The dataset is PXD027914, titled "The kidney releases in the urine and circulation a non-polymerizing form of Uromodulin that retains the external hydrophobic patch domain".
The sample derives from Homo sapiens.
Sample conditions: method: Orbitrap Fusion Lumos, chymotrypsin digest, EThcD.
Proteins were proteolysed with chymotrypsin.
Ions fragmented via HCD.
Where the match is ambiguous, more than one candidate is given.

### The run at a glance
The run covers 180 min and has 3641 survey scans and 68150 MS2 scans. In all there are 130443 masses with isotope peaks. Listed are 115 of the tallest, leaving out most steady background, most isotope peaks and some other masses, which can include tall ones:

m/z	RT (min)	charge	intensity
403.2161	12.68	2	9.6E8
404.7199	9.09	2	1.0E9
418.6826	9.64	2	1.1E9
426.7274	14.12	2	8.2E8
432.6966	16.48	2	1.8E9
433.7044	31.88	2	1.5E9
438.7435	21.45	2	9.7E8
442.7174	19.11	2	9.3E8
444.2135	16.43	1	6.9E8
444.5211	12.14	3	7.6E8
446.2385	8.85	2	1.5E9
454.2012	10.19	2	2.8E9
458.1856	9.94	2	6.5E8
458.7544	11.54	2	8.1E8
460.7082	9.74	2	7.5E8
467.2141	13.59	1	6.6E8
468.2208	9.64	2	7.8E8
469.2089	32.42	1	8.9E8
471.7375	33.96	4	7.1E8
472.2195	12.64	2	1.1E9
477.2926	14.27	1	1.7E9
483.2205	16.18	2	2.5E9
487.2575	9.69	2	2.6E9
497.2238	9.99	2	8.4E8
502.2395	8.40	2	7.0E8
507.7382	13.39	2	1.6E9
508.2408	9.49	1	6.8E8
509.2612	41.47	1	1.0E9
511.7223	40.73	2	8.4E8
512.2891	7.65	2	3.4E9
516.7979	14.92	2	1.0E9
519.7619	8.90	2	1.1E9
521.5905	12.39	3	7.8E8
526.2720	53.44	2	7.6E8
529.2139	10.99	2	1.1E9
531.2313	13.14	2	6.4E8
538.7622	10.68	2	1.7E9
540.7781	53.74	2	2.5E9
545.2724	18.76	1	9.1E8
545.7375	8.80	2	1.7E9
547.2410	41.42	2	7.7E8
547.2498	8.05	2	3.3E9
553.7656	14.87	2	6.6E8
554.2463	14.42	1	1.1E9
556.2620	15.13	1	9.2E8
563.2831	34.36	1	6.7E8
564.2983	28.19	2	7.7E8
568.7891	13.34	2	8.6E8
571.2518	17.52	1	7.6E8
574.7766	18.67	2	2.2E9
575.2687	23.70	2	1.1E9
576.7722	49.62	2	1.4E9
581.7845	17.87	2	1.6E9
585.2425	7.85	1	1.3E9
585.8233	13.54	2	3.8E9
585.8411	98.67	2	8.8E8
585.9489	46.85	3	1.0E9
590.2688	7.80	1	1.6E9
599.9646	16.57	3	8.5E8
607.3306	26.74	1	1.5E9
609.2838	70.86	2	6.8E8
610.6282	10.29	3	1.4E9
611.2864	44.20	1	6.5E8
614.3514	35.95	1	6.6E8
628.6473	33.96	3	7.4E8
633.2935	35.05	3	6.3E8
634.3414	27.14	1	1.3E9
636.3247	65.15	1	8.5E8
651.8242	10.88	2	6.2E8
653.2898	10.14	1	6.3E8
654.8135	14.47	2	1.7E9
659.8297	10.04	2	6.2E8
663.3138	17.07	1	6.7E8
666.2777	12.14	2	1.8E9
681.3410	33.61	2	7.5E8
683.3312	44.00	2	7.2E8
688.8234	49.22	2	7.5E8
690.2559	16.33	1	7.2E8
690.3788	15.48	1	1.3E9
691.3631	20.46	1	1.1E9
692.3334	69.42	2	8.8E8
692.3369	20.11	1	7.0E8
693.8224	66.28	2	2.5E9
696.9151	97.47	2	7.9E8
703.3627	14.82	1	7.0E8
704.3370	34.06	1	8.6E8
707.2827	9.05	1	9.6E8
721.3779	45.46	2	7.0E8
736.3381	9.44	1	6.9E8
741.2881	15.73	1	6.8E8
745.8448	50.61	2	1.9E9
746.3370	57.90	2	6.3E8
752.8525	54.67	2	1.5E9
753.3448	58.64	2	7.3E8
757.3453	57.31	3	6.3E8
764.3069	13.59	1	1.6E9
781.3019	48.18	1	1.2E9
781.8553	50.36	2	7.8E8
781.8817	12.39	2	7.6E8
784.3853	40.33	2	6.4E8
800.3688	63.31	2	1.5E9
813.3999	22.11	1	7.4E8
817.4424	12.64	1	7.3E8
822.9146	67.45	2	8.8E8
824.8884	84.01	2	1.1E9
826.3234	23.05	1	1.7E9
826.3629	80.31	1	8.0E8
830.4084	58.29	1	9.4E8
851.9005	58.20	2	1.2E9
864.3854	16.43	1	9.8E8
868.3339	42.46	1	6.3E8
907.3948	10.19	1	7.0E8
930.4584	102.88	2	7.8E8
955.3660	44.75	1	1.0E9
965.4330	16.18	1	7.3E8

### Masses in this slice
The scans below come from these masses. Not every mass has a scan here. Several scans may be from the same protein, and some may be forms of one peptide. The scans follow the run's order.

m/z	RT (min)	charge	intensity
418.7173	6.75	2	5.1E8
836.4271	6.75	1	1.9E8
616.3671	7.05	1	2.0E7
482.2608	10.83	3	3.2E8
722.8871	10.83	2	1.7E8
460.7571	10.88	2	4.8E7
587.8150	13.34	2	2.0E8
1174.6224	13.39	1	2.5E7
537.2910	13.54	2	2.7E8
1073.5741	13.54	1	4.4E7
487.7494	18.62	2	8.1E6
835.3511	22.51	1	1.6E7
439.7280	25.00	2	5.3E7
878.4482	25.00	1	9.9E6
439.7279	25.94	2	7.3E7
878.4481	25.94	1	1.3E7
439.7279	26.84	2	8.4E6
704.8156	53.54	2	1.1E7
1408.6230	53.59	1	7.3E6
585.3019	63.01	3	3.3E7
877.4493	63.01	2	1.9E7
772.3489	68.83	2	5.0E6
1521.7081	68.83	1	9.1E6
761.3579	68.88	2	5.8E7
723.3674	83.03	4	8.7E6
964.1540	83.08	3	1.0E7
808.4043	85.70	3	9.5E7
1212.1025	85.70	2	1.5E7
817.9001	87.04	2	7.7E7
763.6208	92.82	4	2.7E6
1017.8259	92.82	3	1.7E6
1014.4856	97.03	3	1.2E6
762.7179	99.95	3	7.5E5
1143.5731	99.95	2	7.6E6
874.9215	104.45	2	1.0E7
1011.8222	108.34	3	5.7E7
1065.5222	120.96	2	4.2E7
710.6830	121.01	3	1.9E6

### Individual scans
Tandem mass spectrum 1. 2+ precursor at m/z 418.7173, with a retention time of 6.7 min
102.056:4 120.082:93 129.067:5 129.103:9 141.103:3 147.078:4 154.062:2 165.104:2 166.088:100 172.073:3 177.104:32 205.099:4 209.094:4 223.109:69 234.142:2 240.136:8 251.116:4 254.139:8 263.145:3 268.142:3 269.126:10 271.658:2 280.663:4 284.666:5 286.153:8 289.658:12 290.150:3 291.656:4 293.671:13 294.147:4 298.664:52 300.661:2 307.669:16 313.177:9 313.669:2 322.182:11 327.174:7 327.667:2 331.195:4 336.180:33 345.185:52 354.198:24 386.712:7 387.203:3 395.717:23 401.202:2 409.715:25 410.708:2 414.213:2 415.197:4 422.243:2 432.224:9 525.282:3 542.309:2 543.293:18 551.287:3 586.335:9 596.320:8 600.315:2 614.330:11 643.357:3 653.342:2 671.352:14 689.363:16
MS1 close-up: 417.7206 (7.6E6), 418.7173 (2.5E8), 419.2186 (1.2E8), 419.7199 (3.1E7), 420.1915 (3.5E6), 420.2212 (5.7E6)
Explained peaks: [(102.056, "a1"), (120.082, "imm. F"), (129.067, "int. AG"), (166.088, "y1"), (205.099, "y2-H2O"), (223.109, "y2"), (263.145, "b4-H2O^2"), (268.142, "b2-H2O"), (269.126, "b2-NH3"), (286.153, "b2"), (294.147, "y3"), (298.664, "b5-H2O^2"), (307.669, "b5^2"), (327.174, "b6-H2O^2"), (327.667, "b6-NH3^2"), (336.180, "b6^2"), (354.198, "y6^2"), (387.203, "a3"), (409.715, "precursor-H2O^2"), (415.197, "b3"), (422.243, "y4"), (525.282, "b4-H2O"), (543.293, "b4"), (551.287, "y5"), (586.335, "a5"), (596.320, "b5-H2O"), (614.330, "b5"), (643.357, "a6"), (653.342, "b6-H2O"), (671.352, "b6")]
Top candidate: EREKAGF, probability 0.99

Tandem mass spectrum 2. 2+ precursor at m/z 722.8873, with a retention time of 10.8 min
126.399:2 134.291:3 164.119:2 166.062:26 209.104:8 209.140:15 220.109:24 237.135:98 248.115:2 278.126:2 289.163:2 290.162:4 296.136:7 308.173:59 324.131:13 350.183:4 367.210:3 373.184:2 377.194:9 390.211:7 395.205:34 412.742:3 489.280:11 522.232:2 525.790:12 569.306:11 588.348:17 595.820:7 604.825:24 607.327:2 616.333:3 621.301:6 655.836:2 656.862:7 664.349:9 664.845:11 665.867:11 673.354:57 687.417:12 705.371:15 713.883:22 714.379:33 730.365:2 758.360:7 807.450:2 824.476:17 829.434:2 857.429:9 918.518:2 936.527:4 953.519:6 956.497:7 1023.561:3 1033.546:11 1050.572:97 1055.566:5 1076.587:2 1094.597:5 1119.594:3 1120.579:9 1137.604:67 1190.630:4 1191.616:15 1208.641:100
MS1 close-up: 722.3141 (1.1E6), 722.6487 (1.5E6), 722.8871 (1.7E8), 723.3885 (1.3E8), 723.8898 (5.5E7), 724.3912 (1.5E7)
Explained peaks: [(209.104, "int. HA"), (209.140, "a2"), (237.135, "b2"), (278.126, "int. HAS-H2O"), (289.163, "y2"), (290.162, "b3-H2O"), (296.136, "int. HAS"), (308.173, "b3"), (367.210, "a4"), (373.184, "y3-NH3"), (377.194, "b4-H2O"), (390.211, "y3"), (395.205, "b4"), (412.742, "y7^2"), (489.280, "y4"), (525.790, "y9^2"), (569.306, "y10^2"), (588.348, "y5"), (595.820, "y11-H2O^2"), (604.825, "y11^2"), (621.301, "b6"), (656.862, "b12^2"), (664.349, "y12-H2O^2"), (664.845, "y12-NH3^2"), (673.354, "y12^2"), (687.417, "y6"), (713.883, "precursor-H2O^2"), (714.379, "precursor-NH3^2"), (730.365, "a7"), (758.360, "b7"), (807.450, "y7-NH3"), (824.476, "y7"), (829.434, "a8"), (857.429, "b8"), (953.519, "y8"), (956.497, "b9"), (1033.546, "y9-NH3"), (1050.572, "y9"), (1055.566, "b10"), (1119.594, "y10-H2O"), (1120.579, "y10-NH3"), (1137.604, "y10"), (1190.630, "y11-H2O"), (1191.616, "y11-NH3"), (1208.641, "y11")]
Top candidate: VHASPEHVVVTRN, probability 0.99

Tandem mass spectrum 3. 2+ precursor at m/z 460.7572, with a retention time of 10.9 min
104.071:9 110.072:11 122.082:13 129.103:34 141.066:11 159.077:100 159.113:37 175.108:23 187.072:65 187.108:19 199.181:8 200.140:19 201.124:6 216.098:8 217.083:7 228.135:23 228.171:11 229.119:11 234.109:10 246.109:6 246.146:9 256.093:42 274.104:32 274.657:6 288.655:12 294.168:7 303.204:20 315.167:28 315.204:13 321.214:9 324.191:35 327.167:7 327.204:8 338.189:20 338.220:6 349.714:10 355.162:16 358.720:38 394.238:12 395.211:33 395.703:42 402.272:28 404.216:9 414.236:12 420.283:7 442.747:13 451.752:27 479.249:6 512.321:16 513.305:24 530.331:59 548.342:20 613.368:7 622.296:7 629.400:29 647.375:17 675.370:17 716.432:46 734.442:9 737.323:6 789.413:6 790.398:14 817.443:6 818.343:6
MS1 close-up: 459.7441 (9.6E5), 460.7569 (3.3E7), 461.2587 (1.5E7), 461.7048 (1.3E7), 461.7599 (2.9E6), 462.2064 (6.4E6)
Explained peaks: [(110.072, "imm. H"), (228.135, "y2-H2O"), (229.119, "y2-NH3"), (246.146, "y2"), (288.655, "b5^2"), (294.168, "b2"), (327.204, "y3-H2O"), (338.189, "b6^2"), (395.211, "b7^2"), (404.216, "b3-H2O"), (451.752, "precursor-H2O^2"), (479.249, "b4"), (647.375, "a6"), (675.370, "b6"), (789.413, "b7")]
Top candidate: HRQGPVNL, probability 0.75

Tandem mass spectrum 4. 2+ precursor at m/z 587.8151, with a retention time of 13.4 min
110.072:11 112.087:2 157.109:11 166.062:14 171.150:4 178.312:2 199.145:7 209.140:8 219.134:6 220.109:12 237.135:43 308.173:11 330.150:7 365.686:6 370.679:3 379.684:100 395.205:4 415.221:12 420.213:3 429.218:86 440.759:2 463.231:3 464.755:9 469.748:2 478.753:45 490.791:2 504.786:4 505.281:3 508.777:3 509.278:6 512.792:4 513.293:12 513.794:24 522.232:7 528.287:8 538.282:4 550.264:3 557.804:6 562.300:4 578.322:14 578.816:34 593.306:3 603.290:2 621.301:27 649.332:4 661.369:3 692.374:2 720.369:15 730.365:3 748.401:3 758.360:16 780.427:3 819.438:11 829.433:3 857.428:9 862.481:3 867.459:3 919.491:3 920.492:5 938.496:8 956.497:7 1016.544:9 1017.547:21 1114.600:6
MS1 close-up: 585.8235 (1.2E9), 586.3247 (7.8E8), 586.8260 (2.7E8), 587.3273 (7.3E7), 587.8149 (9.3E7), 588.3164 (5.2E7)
Compared with scan 2, the neutral mass is about 270.14 Da lighter. Recurring here: that scan's b2, b3, b4, b6, b7, b8 and b9. Moved by the same mass, divided by the ion's charge: that scan's y4 to 219.134 (y2 here), y9 to 780.427 (y7 here), y10 to 867.459 (y8 here), y11 to 938.496 (y9 here), y11^2 to 469.748 (y9^2 here).
Explained peaks: [(110.072, "imm. H"), (171.150, "int. VV-CO"), (199.145, "int. VV"), (209.140, "a2"), (219.134, "y2"), (237.135, "b2"), (308.173, "b3"), (370.679, "b7-H2O^2"), (379.684, "b7^2"), (395.205, "b4"), (420.213, "b8-H2O^2"), (429.218, "b8^2"), (463.231, "int. PEHV"), (469.748, "y9^2"), (478.753, "b9^2"), (528.287, "b10^2"), (538.282, "y10^2"), (562.300, "int. PEHVV"), (578.816, "precursor-H2O^2"), (593.306, "a6"), (603.290, "b6-H2O"), (621.301, "b6"), (661.369, "int. PEHVVV"), (730.365, "a7"), (758.360, "b7"), (780.427, "y7"), (829.433, "a8"), (857.428, "b8"), (867.459, "y8"), (920.492, "y9-H2O"), (938.496, "y9"), (956.497, "b9")]
Top candidate: VHASPEHVVVT, probability 0.99

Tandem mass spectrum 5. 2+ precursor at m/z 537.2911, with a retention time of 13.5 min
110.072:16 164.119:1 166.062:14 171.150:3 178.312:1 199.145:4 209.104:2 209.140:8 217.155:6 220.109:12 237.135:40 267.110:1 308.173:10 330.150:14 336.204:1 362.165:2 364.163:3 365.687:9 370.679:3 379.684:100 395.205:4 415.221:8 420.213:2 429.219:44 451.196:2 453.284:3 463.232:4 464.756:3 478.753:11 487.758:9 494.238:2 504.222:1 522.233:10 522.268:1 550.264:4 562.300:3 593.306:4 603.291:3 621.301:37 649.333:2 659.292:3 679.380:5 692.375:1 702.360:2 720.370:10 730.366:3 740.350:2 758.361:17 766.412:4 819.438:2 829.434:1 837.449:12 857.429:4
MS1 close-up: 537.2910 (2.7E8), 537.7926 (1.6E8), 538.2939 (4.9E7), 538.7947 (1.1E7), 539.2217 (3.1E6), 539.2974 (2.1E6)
Against scan 4, the neutral mass is about 101.05 Da lighter. Recurring here: that scan's b3, b4, b6, b7, b7^2, b8, b8^2 and b9^2. Shifted by that mass, divided by the ion's charge: scan 4's y7 to 679.380 (y6 here), y8 to 766.412 (y7 here), y9 to 837.449 (y8 here), y10^2 to 487.758 (y9^2 here).
Explained peaks: [(110.072, "imm. H"), (199.145, "y2-H2O"), (209.104, "int. HA"), (209.140, "a2"), (217.155, "y2"), (237.135, "b2"), (267.110, "int. EH"), (308.173, "b3"), (336.204, "int. HVV"), (364.163, "int. PEH"), (370.679, "b7-H2O^2"), (379.684, "b7^2"), (395.205, "b4"), (420.213, "b8-H2O^2"), (429.219, "b8^2"), (451.196, "int. SPEH"), (453.284, "y4"), (463.232, "int. PEHV"), (478.753, "b9^2"), (487.758, "y9^2"), (562.300, "int. PEHVV"), (593.306, "a6"), (603.291, "b6-H2O"), (621.301, "b6"), (679.380, "y6"), (730.366, "a7"), (740.350, "b7-H2O"), (758.361, "b7"), (766.412, "y7"), (819.438, "y8-H2O"), (829.434, "a8"), (837.449, "y8"), (857.429, "b8")]
Top candidate: VHASPEHVVV, probability 0.99

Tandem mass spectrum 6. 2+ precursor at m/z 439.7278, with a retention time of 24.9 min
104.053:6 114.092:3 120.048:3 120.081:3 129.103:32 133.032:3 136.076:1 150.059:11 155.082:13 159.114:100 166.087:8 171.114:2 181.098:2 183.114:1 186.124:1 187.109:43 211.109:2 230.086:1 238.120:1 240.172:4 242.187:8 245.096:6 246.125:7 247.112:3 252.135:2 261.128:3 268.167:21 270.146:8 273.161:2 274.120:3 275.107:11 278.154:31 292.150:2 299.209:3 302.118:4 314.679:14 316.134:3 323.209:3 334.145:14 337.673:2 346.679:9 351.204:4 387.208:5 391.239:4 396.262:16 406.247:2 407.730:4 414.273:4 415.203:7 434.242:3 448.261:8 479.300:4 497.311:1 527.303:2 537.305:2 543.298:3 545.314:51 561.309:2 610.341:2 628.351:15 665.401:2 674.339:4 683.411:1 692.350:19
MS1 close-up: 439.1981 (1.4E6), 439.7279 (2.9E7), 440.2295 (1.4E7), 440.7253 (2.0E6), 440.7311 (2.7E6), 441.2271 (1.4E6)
Explained peaks: [(104.053, "imm. M"), (150.059, "y1"), (155.082, "int. PG"), (159.114, "a2"), (171.114, "int. GL"), (187.109, "b2"), (242.187, "int. LK"), (245.096, "int. M[+15.9949]P"), (247.112, "int. VM[+15.9949]"), (261.128, "y2-NH3"), (268.167, "int. PGL"), (270.146, "b3-CH4SO"), (273.161, "y5^2"), (278.154, "y2"), (299.209, "int. GLK"), (302.118, "int. M[+15.9949]PG"), (314.679, "y6-CH4SO^2"), (316.134, "b3-H2O"), (334.145, "b3"), (346.679, "y6^2"), (391.239, "y3"), (396.262, "int. PGLK"), (407.730, "precursor-CH4SO^2"), (415.203, "int. M[+15.9949]PGL"), (448.261, "y4"), (537.305, "b6-CH4SO"), (545.314, "y5"), (628.351, "y6-CH4SO"), (665.401, "b7-CH4SO"), (692.350, "y6")]
Top candidate: SVM[+15.9949]PGLKM, probability 0.99

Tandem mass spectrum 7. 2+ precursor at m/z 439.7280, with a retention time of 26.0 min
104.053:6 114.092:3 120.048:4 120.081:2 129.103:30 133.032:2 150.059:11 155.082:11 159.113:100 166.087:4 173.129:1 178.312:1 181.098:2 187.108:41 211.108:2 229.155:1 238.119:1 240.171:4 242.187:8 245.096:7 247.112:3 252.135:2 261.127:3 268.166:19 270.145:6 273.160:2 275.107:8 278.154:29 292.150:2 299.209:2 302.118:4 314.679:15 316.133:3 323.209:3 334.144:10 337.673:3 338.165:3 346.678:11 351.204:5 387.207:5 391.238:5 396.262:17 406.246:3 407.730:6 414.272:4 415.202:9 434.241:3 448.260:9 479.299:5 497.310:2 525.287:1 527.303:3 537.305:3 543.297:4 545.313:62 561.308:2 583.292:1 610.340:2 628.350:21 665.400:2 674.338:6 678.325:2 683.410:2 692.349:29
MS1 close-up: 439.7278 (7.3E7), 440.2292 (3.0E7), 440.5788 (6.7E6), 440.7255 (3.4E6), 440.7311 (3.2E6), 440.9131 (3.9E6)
The same precursor as scan 6. The peaks in common include scan 6's y1, y2, y3, y4, y5, y5^2, y6 and y6^2.
Explained peaks: [(104.053, "imm. M"), (150.059, "y1"), (155.082, "int. PG"), (159.113, "a2"), (187.108, "b2"), (242.187, "int. LK"), (245.096, "int. M[+15.9949]P"), (247.112, "int. VM[+15.9949]"), (261.127, "y2-NH3"), (268.166, "int. PGL"), (270.145, "b3-CH4SO"), (273.160, "y5^2"), (278.154, "y2"), (299.209, "int. GLK"), (302.118, "int. M[+15.9949]PG"), (314.679, "y6-CH4SO^2"), (316.133, "b3-H2O"), (334.144, "b3"), (338.165, "y6-NH3^2"), (346.678, "y6^2"), (391.238, "y3"), (396.262, "int. PGLK"), (407.730, "precursor-CH4SO^2"), (415.202, "int. M[+15.9949]PGL"), (448.260, "y4"), (537.305, "b6-CH4SO"), (545.313, "y5"), (583.292, "b6-H2O"), (628.350, "y6-CH4SO"), (665.400, "b7-CH4SO"), (692.349, "y6")]
Top candidate: SVM[+15.9949]PGLKM, probability 0.99

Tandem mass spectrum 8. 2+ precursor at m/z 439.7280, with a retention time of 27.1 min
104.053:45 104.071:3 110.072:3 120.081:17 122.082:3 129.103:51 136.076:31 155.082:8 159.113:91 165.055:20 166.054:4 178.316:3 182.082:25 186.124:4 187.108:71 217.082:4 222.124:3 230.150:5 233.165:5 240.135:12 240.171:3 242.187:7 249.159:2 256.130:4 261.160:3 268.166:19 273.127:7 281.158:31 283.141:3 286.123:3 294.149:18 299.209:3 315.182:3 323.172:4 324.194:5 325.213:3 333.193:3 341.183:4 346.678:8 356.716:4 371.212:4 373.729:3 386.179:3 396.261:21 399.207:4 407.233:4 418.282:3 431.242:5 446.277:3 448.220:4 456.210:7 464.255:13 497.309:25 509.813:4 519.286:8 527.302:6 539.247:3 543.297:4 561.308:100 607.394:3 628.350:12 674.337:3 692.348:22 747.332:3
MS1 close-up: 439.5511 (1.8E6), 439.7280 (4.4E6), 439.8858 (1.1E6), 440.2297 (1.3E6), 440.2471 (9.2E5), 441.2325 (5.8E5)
The same precursor as scan 7. A modification may sit on another residue here, which would move the fragments between the two sites. Shared peaks include scan 7's b2, y6 and y6^2.
Explained peaks: [(104.053, "imm. M"), (155.082, "int. PG"), (159.113, "a2"), (166.054, "y1"), (187.108, "b2"), (230.150, "y2-CH4SO"), (242.187, "int. LK"), (249.159, "y5-CH4SO^2"), (268.166, "int. PGL"), (281.158, "y5^2"), (286.123, "int. MPG"), (294.149, "y2"), (299.209, "int. GLK"), (346.678, "y6^2"), (396.261, "int. PGLK"), (399.207, "int. MPGL"), (407.233, "y3"), (464.255, "y4"), (497.309, "y5-CH4SO"), (561.308, "y5"), (628.350, "y6-CH4SO"), (692.348, "y6")]
Top candidate: SVMPGLKM[+15.9949], probability 0.99

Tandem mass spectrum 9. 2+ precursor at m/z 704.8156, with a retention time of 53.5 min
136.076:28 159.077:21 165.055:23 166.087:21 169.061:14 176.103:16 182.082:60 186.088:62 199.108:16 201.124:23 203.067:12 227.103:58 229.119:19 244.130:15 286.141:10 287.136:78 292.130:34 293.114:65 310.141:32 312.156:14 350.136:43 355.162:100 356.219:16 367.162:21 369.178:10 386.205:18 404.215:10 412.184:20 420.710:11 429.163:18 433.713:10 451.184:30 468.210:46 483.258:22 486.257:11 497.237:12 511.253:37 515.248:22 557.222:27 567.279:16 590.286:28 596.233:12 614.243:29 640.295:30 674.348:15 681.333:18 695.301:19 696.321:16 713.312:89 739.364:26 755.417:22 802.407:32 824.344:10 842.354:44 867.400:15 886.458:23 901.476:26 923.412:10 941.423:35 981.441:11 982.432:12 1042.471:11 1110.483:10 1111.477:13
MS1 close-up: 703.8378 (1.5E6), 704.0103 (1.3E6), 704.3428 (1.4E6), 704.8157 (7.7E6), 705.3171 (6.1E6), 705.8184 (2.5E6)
Explained peaks: [(136.076, "imm. Y"), (182.082, "y1"), (203.067, "b2"), (286.141, "int. GVE"), (287.136, "int. TGQ"), (292.130, "y2-H2O"), (293.114, "y2-NH3"), (310.141, "y2"), (350.136, "y3-NH3"), (355.162, "int. PEQ"), (367.162, "y3"), (386.205, "int. VTGQ"), (412.184, "int. PEQG"), (429.163, "b4"), (451.184, "y4-NH3"), (468.210, "y4"), (511.253, "int. PEQGV"), (557.222, "b5"), (567.279, "y5"), (596.233, "b6-H2O"), (614.243, "b6"), (640.295, "int. PEQGVE"), (695.301, "b7-H2O"), (696.321, "y6"), (713.312, "b7"), (824.344, "b8-H2O"), (842.354, "b8"), (923.412, "b9-H2O"), (941.423, "b9"), (1042.471, "b10")]
Top candidate: SDPEQGVEVTGQY, probability 0.99

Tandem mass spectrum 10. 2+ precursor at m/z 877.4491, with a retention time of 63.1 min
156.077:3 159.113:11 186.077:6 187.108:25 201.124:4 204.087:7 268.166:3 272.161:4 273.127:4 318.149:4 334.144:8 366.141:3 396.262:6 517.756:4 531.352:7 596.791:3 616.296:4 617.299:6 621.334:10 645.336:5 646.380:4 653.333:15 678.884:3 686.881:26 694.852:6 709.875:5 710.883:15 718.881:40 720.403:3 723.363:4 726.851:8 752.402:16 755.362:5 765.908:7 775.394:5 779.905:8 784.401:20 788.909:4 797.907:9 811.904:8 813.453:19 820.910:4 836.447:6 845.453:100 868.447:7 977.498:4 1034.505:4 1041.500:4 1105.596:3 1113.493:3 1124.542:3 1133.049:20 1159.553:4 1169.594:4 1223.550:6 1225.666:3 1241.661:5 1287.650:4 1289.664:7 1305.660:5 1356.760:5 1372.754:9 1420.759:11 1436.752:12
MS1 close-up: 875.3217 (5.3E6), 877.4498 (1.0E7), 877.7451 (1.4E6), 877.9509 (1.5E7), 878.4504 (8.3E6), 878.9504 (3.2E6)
Compared with scan 8, this peptide measures about 875.44 Da heavier. Recurring here: that scan's b2. Shifted by that mass, divided by the ion's charge: that scan's y1 to 1041.500 (y9 here), y2 to 1169.594 (y10 here), y5 to 1436.752 (y13 here), y5^2 to 718.881 (y13^2 here), y6^2 to 784.401 (y14^2 here).
Explained peaks: [(159.113, "a2"), (187.108, "b2"), (268.166, "int. PGL"), (272.161, "int. TGL"), (318.149, "b3"), (396.262, "int. PGLK"), (531.352, "y5"), (646.380, "y6"), (686.881, "y13-CH4SO^2"), (709.875, "y13-H2O^2"), (718.881, "y13^2"), (726.851, "b13^2"), (752.402, "y14-CH4SO^2"), (755.362, "b14^2"), (784.401, "y14^2"), (811.904, "b15^2"), (845.453, "precursor-CH4SO^2"), (868.447, "precursor-H2O^2"), (977.498, "y9-CH4SO"), (1041.500, "y9"), (1105.596, "y10-CH4SO"), (1159.553, "b11-CH4SO"), (1169.594, "y10"), (1223.550, "b11"), (1287.650, "b12-CH4SO"), (1372.754, "y13-CH4SO"), (1436.752, "y13")]
Top candidate: SVMPGLKM[+15.9949]TM[+15.9949]DKTGLL, probability 0.99

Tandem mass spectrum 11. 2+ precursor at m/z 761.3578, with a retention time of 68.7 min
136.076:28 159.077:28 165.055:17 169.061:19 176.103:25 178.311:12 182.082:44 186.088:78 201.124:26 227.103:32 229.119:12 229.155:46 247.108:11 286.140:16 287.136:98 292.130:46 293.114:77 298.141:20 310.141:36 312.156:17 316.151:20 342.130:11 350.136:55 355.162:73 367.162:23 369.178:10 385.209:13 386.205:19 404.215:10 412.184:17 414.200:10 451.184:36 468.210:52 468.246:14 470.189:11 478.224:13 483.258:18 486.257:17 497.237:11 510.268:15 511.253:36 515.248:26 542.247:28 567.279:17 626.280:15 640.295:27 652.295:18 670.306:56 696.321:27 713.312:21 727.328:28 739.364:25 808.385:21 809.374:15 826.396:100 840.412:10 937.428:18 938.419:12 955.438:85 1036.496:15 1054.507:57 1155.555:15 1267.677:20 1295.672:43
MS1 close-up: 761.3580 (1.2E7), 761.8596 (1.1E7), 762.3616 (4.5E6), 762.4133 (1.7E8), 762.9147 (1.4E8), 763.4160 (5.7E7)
Against scan 9, this peptide measures about 113.08 Da heavier. Shared peaks include that scan's y1, y2, y3, y4, y5 and y6. Moved by the same mass: that scan's b2 to 316.151 (b3 here), b4 to 542.247 (b5 here), b5 to 670.306 (b6 here), b6 to 727.328 (b7 here), b7 to 826.396 (b8 here).
Explained peaks: [(136.076, "imm. Y"), (159.077, "int. TG"), (182.082, "y1"), (186.088, "int. QG"), (201.124, "b2"), (227.103, "int. PE"), (229.119, "int. VE"), (286.140, "int. GVE"), (287.136, "int. TGQ"), (292.130, "y2-H2O"), (293.114, "y2-NH3"), (298.141, "b3-H2O"), (310.141, "y2"), (316.151, "b3"), (342.130, "int. DPE"), (350.136, "y3-NH3"), (355.162, "int. PEQ"), (367.162, "y3"), (385.209, "int. GVEV"), (386.205, "int. VTGQ"), (412.184, "int. PEQG"), (414.200, "int. EQGV"), (451.184, "y4-NH3"), (468.210, "y4"), (470.189, "int. DPEQ"), (511.253, "int. PEQGV"), (542.247, "b5"), (567.279, "y5"), (640.295, "int. PEQGVE"), (652.295, "b6-H2O"), (670.306, "b6"), (696.321, "y6"), (727.328, "b7"), (808.385, "b8-H2O"), (809.374, "b8-NH3"), (826.396, "b8"), (937.428, "b9-H2O"), (938.419, "b9-NH3"), (955.438, "b9"), (1036.496, "b10-H2O"), (1054.507, "b10"), (1155.555, "b11")]
Top candidate: LSDPEQGVEVTGQY, probability 0.99

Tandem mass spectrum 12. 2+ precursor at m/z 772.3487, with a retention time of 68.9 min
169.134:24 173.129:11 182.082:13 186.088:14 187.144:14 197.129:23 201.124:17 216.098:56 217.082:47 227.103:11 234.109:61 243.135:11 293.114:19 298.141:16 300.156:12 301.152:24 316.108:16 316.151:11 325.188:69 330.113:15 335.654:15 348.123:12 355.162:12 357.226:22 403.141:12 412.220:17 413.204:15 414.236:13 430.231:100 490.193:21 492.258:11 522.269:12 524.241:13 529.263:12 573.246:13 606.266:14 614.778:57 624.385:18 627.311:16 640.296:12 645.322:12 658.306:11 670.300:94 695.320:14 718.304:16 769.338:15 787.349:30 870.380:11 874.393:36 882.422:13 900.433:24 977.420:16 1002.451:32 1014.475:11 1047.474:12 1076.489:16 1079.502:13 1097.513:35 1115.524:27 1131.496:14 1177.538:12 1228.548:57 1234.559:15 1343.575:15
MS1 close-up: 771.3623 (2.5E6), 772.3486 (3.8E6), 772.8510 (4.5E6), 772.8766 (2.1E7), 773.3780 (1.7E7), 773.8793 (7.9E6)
Relative to scan 11, this peptide measures about 21.98 Da heavier. Recurring here: that scan's b2, b3, b6 and y1. Moved by the same mass: that scan's b9 to 977.420, b10 to 1076.489, b11 to 1177.538, y6 to 718.304.
Explained peaks: [(173.129, "a2"), (182.082, "y1"), (201.124, "b2"), (293.114, "y2-NH3"), (298.141, "b3-H2O"), (316.151, "b3"), (355.162, "int. PEQ"), (413.204, "b4"), (524.241, "b5-H2O"), (670.300, "b6"), (718.304, "y6"), (874.393, "y8"), (977.420, "b9"), (1002.451, "y9"), (1076.489, "b10"), (1131.496, "y10"), (1177.538, "b11"), (1228.548, "y11"), (1234.559, "b12"), (1343.575, "y12")]
Top candidate: LSDPEQGVEVTGQY plus a sodium ion in place of a proton (+21.982 Da), site not determined, probability 0.90

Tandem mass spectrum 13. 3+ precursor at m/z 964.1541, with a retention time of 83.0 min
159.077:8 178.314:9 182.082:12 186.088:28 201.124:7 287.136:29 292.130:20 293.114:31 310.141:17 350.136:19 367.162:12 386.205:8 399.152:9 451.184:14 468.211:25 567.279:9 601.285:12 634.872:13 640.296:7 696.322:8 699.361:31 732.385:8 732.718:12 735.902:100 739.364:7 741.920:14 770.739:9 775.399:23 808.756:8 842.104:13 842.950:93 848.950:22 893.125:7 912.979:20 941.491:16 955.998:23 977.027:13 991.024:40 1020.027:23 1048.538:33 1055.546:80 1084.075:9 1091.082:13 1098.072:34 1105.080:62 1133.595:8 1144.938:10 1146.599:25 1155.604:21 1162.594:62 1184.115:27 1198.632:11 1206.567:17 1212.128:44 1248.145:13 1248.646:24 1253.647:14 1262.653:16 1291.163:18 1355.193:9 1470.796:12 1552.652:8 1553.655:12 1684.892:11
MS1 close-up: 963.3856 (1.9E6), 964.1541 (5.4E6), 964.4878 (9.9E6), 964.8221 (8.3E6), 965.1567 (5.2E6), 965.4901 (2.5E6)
Relative to scan 11, the neutral mass is about 1368.74 Da heavier. Recurring here: that scan's y1, y2, y3, y4, y5 and y6. Moved by the same mass: scan 11's b3 to 1684.892 (b15 here).
Explained peaks: [(159.077, "int. TG"), (182.082, "y1"), (186.088, "int. QG"), (201.124, "int. LS"), (287.136, "int. TGQ"), (292.130, "y2-H2O"), (293.114, "y2-NH3"), (310.141, "y2"), (350.136, "y3-NH3"), (367.162, "y3"), (386.205, "int. VTGQ"), (451.184, "y4-NH3"), (468.211, "y4"), (567.279, "y5"), (640.296, "int. PEQGVE"), (696.322, "y6"), (741.920, "b13^2"), (842.950, "b15^2"), (955.998, "b17^2"), (1020.027, "b18^2"), (1048.538, "b19^2"), (1098.072, "b20^2"), (1162.594, "b21^2"), (1206.567, "y11"), (1212.128, "b22^2"), (1253.647, "b23-H2O^2"), (1262.653, "b23^2"), (1291.163, "b24^2"), (1355.193, "b25^2"), (1684.892, "b15")]
Top candidate: VDPRHRQGPVNLLSDPEQGVEVTGQY, probability 0.90

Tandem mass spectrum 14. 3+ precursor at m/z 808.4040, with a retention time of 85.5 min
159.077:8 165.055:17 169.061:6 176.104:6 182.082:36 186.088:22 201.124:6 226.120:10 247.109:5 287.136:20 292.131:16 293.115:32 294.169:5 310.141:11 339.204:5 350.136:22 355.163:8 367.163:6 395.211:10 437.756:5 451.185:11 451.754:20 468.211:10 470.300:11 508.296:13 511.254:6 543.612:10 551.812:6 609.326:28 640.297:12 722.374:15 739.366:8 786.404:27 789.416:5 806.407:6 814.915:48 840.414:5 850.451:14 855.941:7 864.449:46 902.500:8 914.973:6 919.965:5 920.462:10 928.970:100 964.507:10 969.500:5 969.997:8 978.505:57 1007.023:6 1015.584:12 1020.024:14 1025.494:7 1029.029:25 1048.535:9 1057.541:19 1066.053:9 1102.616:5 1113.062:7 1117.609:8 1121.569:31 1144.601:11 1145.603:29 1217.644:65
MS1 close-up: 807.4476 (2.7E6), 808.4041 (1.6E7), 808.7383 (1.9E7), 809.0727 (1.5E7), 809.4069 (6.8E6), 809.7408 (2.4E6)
Against scan 13, this peptide measures about 467.25 Da lighter. The peaks in common include scan 13's y1, y2, y3 and y4. Shifted by that mass, divided by the ion's charge: that scan's b13^2 to 508.296 (b9^2 here), b15 to 1217.644 (b11 here), b15^2 to 609.326 (b11^2 here), b17^2 to 722.374 (b13^2 here), b18^2 to 786.404 (b14^2 here).
Explained peaks: [(159.077, "int. TG"), (182.082, "y1"), (186.088, "int. QG"), (201.124, "int. LS"), (287.136, "int. TGQ"), (292.131, "y2-H2O"), (293.115, "y2-NH3"), (294.169, "b2"), (310.141, "y2"), (350.136, "y3-NH3"), (355.163, "int. PEQ"), (367.163, "y3"), (395.211, "b7^2"), (451.185, "y4-NH3"), (451.754, "b8^2"), (468.211, "y4"), (508.296, "b9^2"), (511.254, "int. PEQGV"), (551.812, "b10^2"), (609.326, "b11^2"), (640.297, "int. PEQGVE"), (722.374, "b13^2"), (786.404, "b14^2"), (789.416, "b7"), (806.407, "b15-NH3^2"), (814.915, "b15^2"), (855.941, "b16-NH3^2"), (864.449, "b16^2"), (902.500, "b8"), (919.965, "b17-H2O^2"), (920.462, "b17-NH3^2"), (928.970, "b17^2"), (969.500, "b18-H2O^2"), (969.997, "b18-NH3^2"), (978.505, "b18^2"), (1015.584, "b9"), (1020.024, "b19-H2O^2"), (1029.029, "b19^2"), (1048.535, "b20-H2O^2"), (1057.541, "b20^2"), (1102.616, "b10"), (1113.062, "b21-NH3^2"), (1121.569, "b21^2"), (1217.644, "b11")]
Top candidate: HRQGPVNLLSDPEQGVEVTGQY, probability 0.99

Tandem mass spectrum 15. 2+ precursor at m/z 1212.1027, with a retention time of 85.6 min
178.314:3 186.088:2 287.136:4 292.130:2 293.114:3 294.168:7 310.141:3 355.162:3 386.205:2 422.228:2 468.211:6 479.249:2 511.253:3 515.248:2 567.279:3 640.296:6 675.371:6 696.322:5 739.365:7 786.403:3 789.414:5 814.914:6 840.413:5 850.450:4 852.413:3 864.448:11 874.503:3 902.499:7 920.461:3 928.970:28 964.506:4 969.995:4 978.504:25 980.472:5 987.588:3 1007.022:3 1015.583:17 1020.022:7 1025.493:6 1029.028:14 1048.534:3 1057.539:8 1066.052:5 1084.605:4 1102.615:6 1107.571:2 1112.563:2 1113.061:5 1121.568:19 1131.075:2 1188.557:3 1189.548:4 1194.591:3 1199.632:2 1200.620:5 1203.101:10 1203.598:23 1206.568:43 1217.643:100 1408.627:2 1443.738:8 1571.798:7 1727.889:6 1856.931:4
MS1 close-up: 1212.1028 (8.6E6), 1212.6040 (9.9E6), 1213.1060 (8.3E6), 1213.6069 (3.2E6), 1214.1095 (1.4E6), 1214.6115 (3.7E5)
Same neutral mass as scan 14, in a different charge state and at about the same time. The peaks in common include that scan's b16^2, b17^2, b18^2, b19^2, b20^2, b21^2, y2 and y4.
Explained peaks: [(186.088, "int. QG"), (287.136, "int. TGQ"), (292.130, "y2-H2O"), (293.114, "y2-NH3"), (294.168, "b2"), (310.141, "y2"), (355.162, "int. PEQ"), (386.205, "int. VTGQ"), (422.228, "b3"), (468.211, "y4"), (479.249, "b4"), (511.253, "int. PEQGV"), (567.279, "y5"), (640.296, "int. PEQGVE"), (675.371, "b6"), (696.322, "y6"), (786.403, "b14^2"), (789.414, "b7"), (814.914, "b15^2"), (852.413, "y8"), (864.448, "b16^2"), (874.503, "a8"), (902.499, "b8"), (920.461, "b17-NH3^2"), (928.970, "b17^2"), (969.995, "b18-NH3^2"), (978.504, "b18^2"), (980.472, "y9"), (987.588, "a9"), (1015.583, "b9"), (1020.022, "b19-H2O^2"), (1029.028, "b19^2"), (1048.534, "b20-H2O^2"), (1057.539, "b20^2"), (1084.605, "b10-H2O"), (1102.615, "b10"), (1112.563, "b21-H2O^2"), (1113.061, "b21-NH3^2"), (1121.568, "b21^2"), (1188.557, "y11-H2O"), (1189.548, "y11-NH3"), (1199.632, "b11-H2O"), (1200.620, "b11-NH3"), (1203.101, "precursor-H2O^2"), (1203.598, "precursor-NH3^2"), (1206.568, "y11"), (1217.643, "b11"), (1408.627, "y13"), (1443.738, "b13"), (1571.798, "b14"), (1727.889, "b16"), (1856.931, "b17")]
Top candidate: HRQGPVNLLSDPEQGVEVTGQY, probability 0.99

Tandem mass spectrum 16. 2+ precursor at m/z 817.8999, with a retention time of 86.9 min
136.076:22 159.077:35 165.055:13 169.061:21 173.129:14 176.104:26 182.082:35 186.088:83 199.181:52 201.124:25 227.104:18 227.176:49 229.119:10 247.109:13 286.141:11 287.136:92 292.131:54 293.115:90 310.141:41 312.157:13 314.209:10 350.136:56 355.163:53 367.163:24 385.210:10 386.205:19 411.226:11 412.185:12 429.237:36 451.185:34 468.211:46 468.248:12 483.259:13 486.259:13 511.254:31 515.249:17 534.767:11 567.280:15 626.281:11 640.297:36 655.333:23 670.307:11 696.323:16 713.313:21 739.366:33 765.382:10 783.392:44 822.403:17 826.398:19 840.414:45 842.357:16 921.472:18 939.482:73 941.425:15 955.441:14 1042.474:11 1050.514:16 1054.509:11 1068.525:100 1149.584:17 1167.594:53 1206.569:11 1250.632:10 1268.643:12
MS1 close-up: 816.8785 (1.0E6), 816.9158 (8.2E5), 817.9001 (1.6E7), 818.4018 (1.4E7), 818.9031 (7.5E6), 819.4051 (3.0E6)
Against scan 11, this peptide measures about 113.08 Da heavier. Shared peaks include that scan's y1, y2, y3, y4, y5 and y6. Shifted by that mass: scan 11's b2 to 314.209 (b3 here), b3 to 429.237 (b4 here), b5 to 655.333 (b6 here), b6 to 783.392 (b7 here), b7 to 840.414 (b8 here).
Explained peaks: [(136.076, "imm. Y"), (159.077, "int. TG"), (173.129, "int. LS-CO"), (182.082, "y1"), (186.088, "int. QG"), (199.181, "a2"), (201.124, "int. LS"), (227.104, "int. PE"), (227.176, "b2"), (229.119, "int. VE"), (286.141, "int. GVE"), (287.136, "int. TGQ"), (292.131, "y2-H2O"), (293.115, "y2-NH3"), (310.141, "y2"), (314.209, "b3"), (350.136, "y3-NH3"), (355.163, "int. PEQ"), (367.163, "y3"), (385.210, "int. GVEV"), (386.205, "int. VTGQ"), (411.226, "b4-H2O"), (412.185, "int. PEQG"), (429.237, "b4"), (451.185, "y4-NH3"), (468.211, "y4"), (511.254, "int. PEQGV"), (567.280, "y5"), (640.297, "int. PEQGVE"), (655.333, "b6"), (696.323, "y6"), (765.382, "b7-H2O"), (783.392, "b7"), (822.403, "b8-H2O"), (840.414, "b8"), (921.472, "b9-H2O"), (939.482, "b9"), (1050.514, "b10-H2O"), (1068.525, "b10"), (1149.584, "b11-H2O"), (1167.594, "b11"), (1206.569, "y11"), (1250.632, "b12-H2O"), (1268.643, "b12")]
Top candidate: LLSDPEQGVEVTGQY, probability 0.99

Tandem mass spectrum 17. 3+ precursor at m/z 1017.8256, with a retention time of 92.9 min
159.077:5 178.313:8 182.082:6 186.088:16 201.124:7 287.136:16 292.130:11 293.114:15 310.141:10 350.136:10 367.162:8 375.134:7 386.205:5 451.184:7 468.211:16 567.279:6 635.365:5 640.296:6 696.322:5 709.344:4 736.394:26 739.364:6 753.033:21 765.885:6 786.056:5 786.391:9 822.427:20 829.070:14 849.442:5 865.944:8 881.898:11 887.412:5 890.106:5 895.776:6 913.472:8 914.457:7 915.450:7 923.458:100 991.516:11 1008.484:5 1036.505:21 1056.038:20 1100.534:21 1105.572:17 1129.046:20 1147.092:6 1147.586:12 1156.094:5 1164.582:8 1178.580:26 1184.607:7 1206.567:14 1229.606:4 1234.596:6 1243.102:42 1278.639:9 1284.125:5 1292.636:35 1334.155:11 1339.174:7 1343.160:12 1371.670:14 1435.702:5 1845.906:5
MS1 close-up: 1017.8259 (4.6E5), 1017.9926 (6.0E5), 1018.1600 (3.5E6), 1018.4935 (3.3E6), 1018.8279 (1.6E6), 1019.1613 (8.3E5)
Against scan 13, this peptide measures about 161.01 Da heavier. Recurring here: scan 13's y1, y2, y3, y4, y5, y6 and y11. Shifted by that mass, divided by the ion's charge: scan 13's b13^2 to 822.427 (b14^2 here), b15 to 1845.906 (b16 here), b15^2 to 923.458 (b16^2 here), b17^2 to 1036.505 (b18^2 here), b18^2 to 1100.534 (b19^2 here).
Explained peaks: [(159.077, "int. TG"), (182.082, "y1"), (186.088, "int. QG"), (201.124, "int. LS"), (287.136, "int. TGQ"), (292.130, "y2-H2O"), (293.114, "y2-NH3"), (310.141, "y2"), (350.136, "y3-NH3"), (367.162, "y3"), (375.134, "b3"), (386.205, "int. VTGQ"), (451.184, "y4-NH3"), (468.211, "y4"), (567.279, "y5"), (640.296, "int. PEQGVE"), (696.322, "y6"), (709.344, "b12^2"), (765.885, "b13^2"), (822.427, "b14^2"), (865.944, "b15^2"), (914.457, "b16-H2O^2"), (923.458, "b16^2"), (1036.505, "b18^2"), (1100.534, "b19^2"), (1129.046, "b20^2"), (1178.580, "b21^2"), (1206.567, "y11"), (1234.596, "b22-NH3^2"), (1243.102, "b22^2"), (1284.125, "b23-NH3^2"), (1292.636, "b23^2"), (1334.155, "b24-H2O^2"), (1339.174, "y24^2"), (1343.160, "b24^2"), (1371.670, "b25^2"), (1435.702, "b26^2"), (1845.906, "b16")]
Top candidate: C[+57.0215]VDPRHRQGPVN[+0.9840]LLSDPEQGVEVTGQY, probability 0.90; C[+57.0215]VDPRHRQ[+0.9840]GPVNLLSDPEQGVEVTGQY, probability 0.10
The site of the modification is ambiguous.

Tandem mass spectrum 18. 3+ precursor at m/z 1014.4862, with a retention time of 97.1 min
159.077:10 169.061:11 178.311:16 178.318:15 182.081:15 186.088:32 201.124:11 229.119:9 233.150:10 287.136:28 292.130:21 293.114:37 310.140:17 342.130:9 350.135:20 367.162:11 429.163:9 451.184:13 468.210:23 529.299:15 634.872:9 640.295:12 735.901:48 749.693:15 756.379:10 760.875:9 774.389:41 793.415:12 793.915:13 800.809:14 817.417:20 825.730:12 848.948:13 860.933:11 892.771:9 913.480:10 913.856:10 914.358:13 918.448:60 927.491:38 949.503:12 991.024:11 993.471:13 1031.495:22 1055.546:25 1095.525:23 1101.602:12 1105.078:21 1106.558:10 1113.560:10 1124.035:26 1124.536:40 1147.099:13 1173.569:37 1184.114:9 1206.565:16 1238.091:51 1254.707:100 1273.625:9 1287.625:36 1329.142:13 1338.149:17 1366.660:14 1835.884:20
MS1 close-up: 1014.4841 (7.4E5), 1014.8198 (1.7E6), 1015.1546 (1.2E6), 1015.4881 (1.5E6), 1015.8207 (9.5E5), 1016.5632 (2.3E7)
Relative to scan 17, this peptide measures about 10.02 Da lighter. Recurring here: scan 17's y1, y2, y3, y4 and y11. Shifted by that mass, divided by the ion's charge: scan 17's b13^2 to 760.875, b14^2 to 817.417, b15^2 to 860.933, b16 to 1835.884, b16^2 to 918.448.
Explained peaks: [(159.077, "int. TG"), (182.081, "y1"), (186.088, "int. QG"), (201.124, "int. LS"), (229.119, "int. VE"), (287.136, "int. TGQ"), (292.130, "y2-H2O"), (293.114, "y2-NH3"), (310.140, "y2"), (342.130, "int. DPE"), (350.135, "y3-NH3"), (367.162, "y3"), (429.163, "int. SDPE"), (451.184, "y4-NH3"), (468.210, "y4"), (640.295, "int. PEQGVE"), (760.875, "b13^2"), (817.417, "b14^2"), (860.933, "b15^2"), (918.448, "b16^2"), (1031.495, "b18^2"), (1095.525, "b19^2"), (1124.035, "b20^2"), (1124.536, "b20^2 isotope"), (1173.569, "b21^2"), (1206.565, "y11"), (1238.091, "b22^2"), (1287.625, "b23^2"), (1329.142, "b24-H2O^2"), (1338.149, "b24^2"), (1366.660, "b25^2"), (1835.884, "b16")]
Top candidate: C[+47.9847]VDPRHRQGPVNLLSDPEQGVEVTGQY, probability 0.70

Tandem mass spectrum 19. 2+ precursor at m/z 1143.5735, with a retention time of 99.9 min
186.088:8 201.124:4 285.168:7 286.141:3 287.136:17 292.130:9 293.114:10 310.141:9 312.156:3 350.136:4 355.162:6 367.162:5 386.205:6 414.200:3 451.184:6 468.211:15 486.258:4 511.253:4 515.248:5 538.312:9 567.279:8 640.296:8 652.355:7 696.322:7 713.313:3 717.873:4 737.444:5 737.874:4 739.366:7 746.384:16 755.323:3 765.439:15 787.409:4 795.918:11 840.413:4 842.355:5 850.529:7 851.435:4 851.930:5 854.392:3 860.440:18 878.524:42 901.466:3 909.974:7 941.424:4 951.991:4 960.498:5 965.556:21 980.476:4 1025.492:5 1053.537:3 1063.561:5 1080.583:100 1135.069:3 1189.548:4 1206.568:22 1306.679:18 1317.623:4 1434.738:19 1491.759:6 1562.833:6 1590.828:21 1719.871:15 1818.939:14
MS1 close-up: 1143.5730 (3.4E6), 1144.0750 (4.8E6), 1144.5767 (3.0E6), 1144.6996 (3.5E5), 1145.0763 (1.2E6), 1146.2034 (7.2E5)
Against scan 14, the neutral mass is about 137.06 Da lighter. Shared peaks include that scan's y2, y3 and y4. Shifted by that mass: scan 14's b7 to 652.355 (b6 here), b8 to 765.439 (b7 here), b9 to 878.524 (b8 here), b10 to 965.556 (b9 here), b11 to 1080.583 (b10 here).
Explained peaks: [(186.088, "int. QG"), (201.124, "int. LS"), (285.168, "b2"), (286.141, "int. GVE"), (287.136, "int. TGQ"), (292.130, "y2-H2O"), (293.114, "y2-NH3"), (310.141, "y2"), (350.136, "y3-NH3"), (355.162, "int. PEQ"), (367.162, "y3"), (386.205, "int. VTGQ"), (414.200, "int. EQGV"), (451.184, "y4-NH3"), (468.211, "y4"), (511.253, "int. PEQGV"), (538.312, "b5"), (567.279, "y5"), (640.296, "int. PEQGVE"), (652.355, "b6"), (696.322, "y6"), (717.873, "b13^2"), (737.444, "a7"), (737.874, "b14-NH3^2"), (746.384, "b14^2"), (765.439, "b7"), (787.409, "b15-NH3^2"), (795.918, "b15^2"), (850.529, "a8"), (851.435, "b16-H2O^2"), (851.930, "b16-NH3^2"), (860.440, "b16^2"), (878.524, "b8"), (901.466, "b17-NH3^2"), (909.974, "b17^2"), (951.991, "b18-NH3^2"), (960.498, "b18^2"), (965.556, "b9"), (980.476, "y9"), (1063.561, "b10-NH3"), (1080.583, "b10"), (1135.069, "precursor-NH3^2"), (1189.548, "y11-NH3"), (1206.568, "y11"), (1306.679, "b12"), (1434.738, "b13"), (1491.759, "b14"), (1562.833, "a15"), (1590.828, "b15"), (1719.871, "b16"), (1818.939, "b17")]
Top candidate: RQGPVNLLSDPEQGVEVTGQY, probability 0.99

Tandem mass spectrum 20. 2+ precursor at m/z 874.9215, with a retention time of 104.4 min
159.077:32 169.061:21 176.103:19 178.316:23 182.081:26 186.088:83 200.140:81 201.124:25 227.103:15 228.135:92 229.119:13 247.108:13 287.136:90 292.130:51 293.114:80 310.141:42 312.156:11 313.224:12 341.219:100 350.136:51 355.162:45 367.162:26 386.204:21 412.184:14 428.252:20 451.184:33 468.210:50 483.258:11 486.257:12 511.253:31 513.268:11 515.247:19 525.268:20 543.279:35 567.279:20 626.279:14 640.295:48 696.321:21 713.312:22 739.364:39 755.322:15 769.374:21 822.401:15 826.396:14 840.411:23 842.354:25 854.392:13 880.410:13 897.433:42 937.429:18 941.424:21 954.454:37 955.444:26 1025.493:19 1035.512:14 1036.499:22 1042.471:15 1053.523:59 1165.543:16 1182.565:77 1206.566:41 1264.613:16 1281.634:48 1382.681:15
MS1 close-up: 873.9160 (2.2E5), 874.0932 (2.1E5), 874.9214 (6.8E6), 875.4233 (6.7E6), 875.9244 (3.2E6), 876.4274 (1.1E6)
Against scan 16, this peptide measures about 114.04 Da heavier. Recurring here: that scan's y1, y2, y3, y4, y5, y6 and y11. Shifted by that mass: scan 16's b2 to 341.219 (b3 here), b3 to 428.252 (b4 here), b4 to 543.279 (b5 here), b6 to 769.374 (b7 here), b7 to 897.433 (b8 here).
Explained peaks: [(159.077, "int. TG"), (182.081, "y1"), (186.088, "int. QG"), (200.140, "a2"), (201.124, "int. LS"), (227.103, "int. PE"), (228.135, "b2"), (229.119, "int. VE"), (287.136, "int. TGQ"), (292.130, "y2-H2O"), (293.114, "y2-NH3"), (310.141, "y2"), (313.224, "a3"), (341.219, "b3"), (350.136, "y3-NH3"), (355.162, "int. PEQ"), (367.162, "y3"), (386.204, "int. VTGQ"), (412.184, "int. PEQG"), (428.252, "b4"), (451.184, "y4-NH3"), (468.210, "y4"), (511.253, "int. PEQGV"), (525.268, "b5-H2O"), (543.279, "b5"), (567.279, "y5"), (640.295, "int. PEQGVE"), (696.321, "y6"), (769.374, "b7"), (880.410, "b8-NH3"), (897.433, "b8"), (937.429, "b9-NH3"), (954.454, "b9"), (1035.512, "b10-H2O"), (1036.499, "b10-NH3"), (1053.523, "b10"), (1165.543, "b11-NH3"), (1182.565, "b11"), (1206.566, "y11"), (1264.613, "b12-NH3"), (1281.634, "b12"), (1382.681, "b13")]
Top candidate: NLLSDPEQGVEVTGQY, probability 0.99

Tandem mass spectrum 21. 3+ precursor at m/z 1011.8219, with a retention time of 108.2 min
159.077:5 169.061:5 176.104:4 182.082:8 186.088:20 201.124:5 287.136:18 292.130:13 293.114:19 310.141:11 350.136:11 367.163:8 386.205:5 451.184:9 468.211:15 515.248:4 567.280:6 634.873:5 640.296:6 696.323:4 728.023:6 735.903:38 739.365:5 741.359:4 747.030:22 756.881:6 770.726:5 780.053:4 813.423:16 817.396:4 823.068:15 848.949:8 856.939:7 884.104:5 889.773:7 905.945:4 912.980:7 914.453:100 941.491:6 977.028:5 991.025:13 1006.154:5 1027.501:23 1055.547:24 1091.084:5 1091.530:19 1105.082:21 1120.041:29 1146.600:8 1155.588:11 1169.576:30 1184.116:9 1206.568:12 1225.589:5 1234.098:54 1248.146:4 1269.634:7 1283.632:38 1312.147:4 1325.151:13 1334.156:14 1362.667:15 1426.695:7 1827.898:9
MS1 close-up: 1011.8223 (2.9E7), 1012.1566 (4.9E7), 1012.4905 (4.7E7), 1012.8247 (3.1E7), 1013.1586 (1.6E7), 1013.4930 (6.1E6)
Relative to scan 17, the neutral mass is about 18.01 Da lighter. Recurring here: scan 17's y1, y2, y3, y4, y5, y6 and y11. Shifted by that mass, divided by the ion's charge: that scan's b13^2 to 756.881, b14^2 to 813.423, b15^2 to 856.939, b16 to 1827.898, b16^2 to 914.453.
Explained peaks: [(159.077, "int. TG"), (182.082, "y1"), (186.088, "int. QG"), (201.124, "int. LS"), (287.136, "int. TGQ"), (292.130, "y2-H2O"), (293.114, "y2-NH3"), (310.141, "y2"), (350.136, "y3-NH3"), (367.163, "y3"), (386.205, "int. VTGQ"), (451.184, "y4-NH3"), (468.211, "y4"), (567.280, "y5"), (640.296, "int. PEQGVE"), (696.323, "y6"), (756.881, "b13^2"), (813.423, "b14^2"), (856.939, "b15^2"), (905.945, "b16-NH3^2"), (914.453, "b16^2"), (1006.154, "precursor-NH3^3"), (1027.501, "b18^2"), (1091.530, "b19^2"), (1120.041, "b20^2"), (1169.576, "b21^2"), (1206.568, "y11"), (1225.589, "b22-NH3^2"), (1234.098, "b22^2"), (1283.632, "b23^2"), (1325.151, "b24-H2O^2"), (1334.156, "b24^2"), (1362.667, "b25^2"), (1426.695, "b26^2"), (1827.898, "b16")]
Top candidate: C[+39.9949]VDPRHRQGPVNLLSDPEQGVEVTGQY, probability 0.60

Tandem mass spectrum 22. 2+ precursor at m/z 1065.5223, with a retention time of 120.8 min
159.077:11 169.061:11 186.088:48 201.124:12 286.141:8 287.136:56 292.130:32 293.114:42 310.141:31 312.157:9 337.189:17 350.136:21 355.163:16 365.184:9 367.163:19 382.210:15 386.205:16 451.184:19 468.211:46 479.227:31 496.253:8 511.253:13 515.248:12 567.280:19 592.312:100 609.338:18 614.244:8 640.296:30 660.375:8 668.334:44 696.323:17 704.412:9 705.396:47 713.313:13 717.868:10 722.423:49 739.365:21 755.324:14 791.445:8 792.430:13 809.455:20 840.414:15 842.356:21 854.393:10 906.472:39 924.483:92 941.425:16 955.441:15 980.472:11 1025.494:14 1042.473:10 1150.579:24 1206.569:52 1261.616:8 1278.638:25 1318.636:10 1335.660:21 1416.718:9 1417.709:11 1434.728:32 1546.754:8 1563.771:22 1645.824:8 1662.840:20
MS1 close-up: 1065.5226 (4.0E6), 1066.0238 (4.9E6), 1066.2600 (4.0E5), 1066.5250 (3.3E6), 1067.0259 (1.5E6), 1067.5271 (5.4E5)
Against scan 19, this peptide measures about 156.10 Da lighter. The peaks in common include that scan's y2, y3, y4, y5, y6, y9 and y11. Moved by the same mass: scan 19's b5 to 382.210 (b4 here), b6 to 496.253 (b5 here), b7 to 609.338 (b6 here), b8 to 722.423 (b7 here), b9 to 809.455 (b8 here).
Explained peaks: [(159.077, "int. TG"), (169.061, "b2-NH3"), (186.088, "b2"), (201.124, "int. LS"), (286.141, "int. GVE"), (287.136, "int. TGQ"), (292.130, "y2-H2O"), (293.114, "y2-NH3"), (310.141, "y2"), (350.136, "y3-NH3"), (355.163, "int. PEQ"), (365.184, "b4-NH3"), (367.163, "y3"), (382.210, "b4"), (386.205, "int. VTGQ"), (451.184, "y4-NH3"), (468.211, "y4"), (479.227, "b5-NH3"), (496.253, "b5"), (511.253, "int. PEQGV"), (567.280, "y5"), (592.312, "b6-NH3"), (609.338, "b6"), (640.296, "int. PEQGVE"), (696.323, "y6"), (704.412, "b7-H2O"), (705.396, "b7-NH3"), (722.423, "b7"), (791.445, "b8-H2O"), (792.430, "b8-NH3"), (809.455, "b8"), (906.472, "b9-H2O"), (924.483, "b9"), (980.472, "y9"), (1150.579, "b11"), (1206.569, "y11"), (1261.616, "b12-NH3"), (1278.638, "b12"), (1318.636, "b13-NH3"), (1335.660, "b13"), (1416.718, "b14-H2O"), (1417.709, "b14-NH3"), (1434.728, "b14"), (1546.754, "b15-NH3"), (1563.771, "b15"), (1645.824, "b16-NH3"), (1662.840, "b16")]
Top candidate: QGPVNLLSDPEQGVEVTGQY, probability 0.99

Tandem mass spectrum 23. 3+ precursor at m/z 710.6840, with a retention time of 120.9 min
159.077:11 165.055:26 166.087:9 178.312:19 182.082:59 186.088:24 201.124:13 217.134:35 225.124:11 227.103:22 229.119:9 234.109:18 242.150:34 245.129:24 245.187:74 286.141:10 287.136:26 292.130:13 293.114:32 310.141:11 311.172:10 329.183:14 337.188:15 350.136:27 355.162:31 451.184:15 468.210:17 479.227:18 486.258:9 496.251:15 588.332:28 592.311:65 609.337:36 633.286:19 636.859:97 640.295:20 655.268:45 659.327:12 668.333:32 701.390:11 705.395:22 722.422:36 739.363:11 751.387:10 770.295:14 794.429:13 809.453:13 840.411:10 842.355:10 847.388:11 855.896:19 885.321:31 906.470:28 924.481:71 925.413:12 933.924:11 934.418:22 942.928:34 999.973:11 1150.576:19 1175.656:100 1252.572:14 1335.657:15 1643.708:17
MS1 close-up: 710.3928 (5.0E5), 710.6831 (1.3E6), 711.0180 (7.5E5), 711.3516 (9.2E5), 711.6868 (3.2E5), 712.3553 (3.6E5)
The same neutral mass as scan 22, at another charge and at about the same time. The peaks in common include scan 22's b6, b7, b8, b9, b11, b13, y2 and y4.
Explained peaks: [(182.082, "y1"), (186.088, "b2"), (286.141, "int. GVE"), (287.136, "int. TGQ"), (292.130, "y2-H2O"), (293.114, "y2-NH3"), (310.141, "y2"), (311.172, "int. PVN"), (350.136, "y3-NH3"), (355.162, "int. PEQ"), (451.184, "y4-NH3"), (468.210, "y4"), (479.227, "b5-NH3"), (496.251, "b5"), (592.311, "b6-NH3"), (609.337, "b6"), (640.295, "int. PEQGVE"), (705.395, "b7-NH3"), (722.422, "b7"), (809.453, "b8"), (906.470, "b9-H2O"), (924.481, "b9"), (1150.576, "b11"), (1335.657, "b13")]
Top candidate: QGPVNLLSDPEQGVEVTGQY, probability 0.99

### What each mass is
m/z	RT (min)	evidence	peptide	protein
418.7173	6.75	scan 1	EREKAGF	ITIH4
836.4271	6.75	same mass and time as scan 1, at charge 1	EREKAGF	ITIH4
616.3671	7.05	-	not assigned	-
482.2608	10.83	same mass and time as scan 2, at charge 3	VHASPEHVVVTRN	ITIH4
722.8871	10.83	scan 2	VHASPEHVVVTRN	ITIH4
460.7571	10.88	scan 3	HRQGPVNL (uncertain)	ITIH4, if the peptide is right
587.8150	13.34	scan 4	VHASPEHVVVT	ITIH4
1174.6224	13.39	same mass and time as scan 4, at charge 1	VHASPEHVVVT	ITIH4
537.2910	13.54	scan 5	VHASPEHVVV	ITIH4
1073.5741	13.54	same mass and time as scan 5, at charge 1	VHASPEHVVV	ITIH4
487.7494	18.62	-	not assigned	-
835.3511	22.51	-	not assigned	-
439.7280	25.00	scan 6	SVM[+15.9949]PGLKM	ITIH4
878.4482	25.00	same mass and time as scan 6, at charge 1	SVM[+15.9949]PGLKM	ITIH4
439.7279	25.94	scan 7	SVM[+15.9949]PGLKM	ITIH4
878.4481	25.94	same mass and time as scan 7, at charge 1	SVM[+15.9949]PGLKM	ITIH4
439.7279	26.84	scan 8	SVMPGLKM[+15.9949]	ITIH4
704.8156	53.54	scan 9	SDPEQGVEVTGQY	ITIH4
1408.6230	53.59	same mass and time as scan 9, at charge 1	SDPEQGVEVTGQY	ITIH4
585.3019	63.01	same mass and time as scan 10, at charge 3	SVMPGLKM[+15.9949]TM[+15.9949]DKTGLL	ITIH4
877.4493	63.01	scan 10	SVMPGLKM[+15.9949]TM[+15.9949]DKTGLL	ITIH4
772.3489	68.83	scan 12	LSDPEQGVEVTGQY with a sodium ion in place of a proton (+21.982 Da); the site is not settled	ITIH4
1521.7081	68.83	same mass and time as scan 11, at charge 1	LSDPEQGVEVTGQY	ITIH4
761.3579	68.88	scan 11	LSDPEQGVEVTGQY	ITIH4
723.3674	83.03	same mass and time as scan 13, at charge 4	VDPRHRQGPVNLLSDPEQGVEVTGQY	ITIH4
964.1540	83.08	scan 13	VDPRHRQGPVNLLSDPEQGVEVTGQY	ITIH4
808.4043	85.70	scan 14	HRQGPVNLLSDPEQGVEVTGQY	ITIH4
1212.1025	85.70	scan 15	HRQGPVNLLSDPEQGVEVTGQY	ITIH4
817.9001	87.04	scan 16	LLSDPEQGVEVTGQY	ITIH4
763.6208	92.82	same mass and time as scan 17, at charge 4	C[+57.0215]VDPRHRQGPVN[+0.9840]LLSDPEQGVEVTGQY (site uncertain)	ITIH4
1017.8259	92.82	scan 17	C[+57.0215]VDPRHRQGPVN[+0.9840]LLSDPEQGVEVTGQY (site uncertain)	ITIH4
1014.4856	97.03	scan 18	C[+47.9847]VDPRHRQGPVNLLSDPEQGVEVTGQY (uncertain)	ITIH4, if the peptide is right
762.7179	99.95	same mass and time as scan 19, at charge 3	RQGPVNLLSDPEQGVEVTGQY	ITIH4
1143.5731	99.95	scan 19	RQGPVNLLSDPEQGVEVTGQY	ITIH4
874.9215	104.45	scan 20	NLLSDPEQGVEVTGQY	ITIH4
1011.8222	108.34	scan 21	C[+39.9949]VDPRHRQGPVNLLSDPEQGVEVTGQY (uncertain)	ITIH4, if the peptide is right
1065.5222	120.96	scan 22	QGPVNLLSDPEQGVEVTGQY	ITIH4
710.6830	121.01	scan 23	QGPVNLLSDPEQGVEVTGQY	ITIH4

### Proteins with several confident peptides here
- Scans 1, 2, 4, 5, 6, 7, 8, 9, 10, 11, 12, 13, 14, 15, 16, 17, 19, 20, 22 and 23: 15 peptides of Inter-alpha-trypsin inhibitor heavy chain H4 (ITIH4, Q14624). These scans cover residues 747-780, 794-806 and 820-835 of its 930 residues. Scans 3, 18 and 21 may belong here too.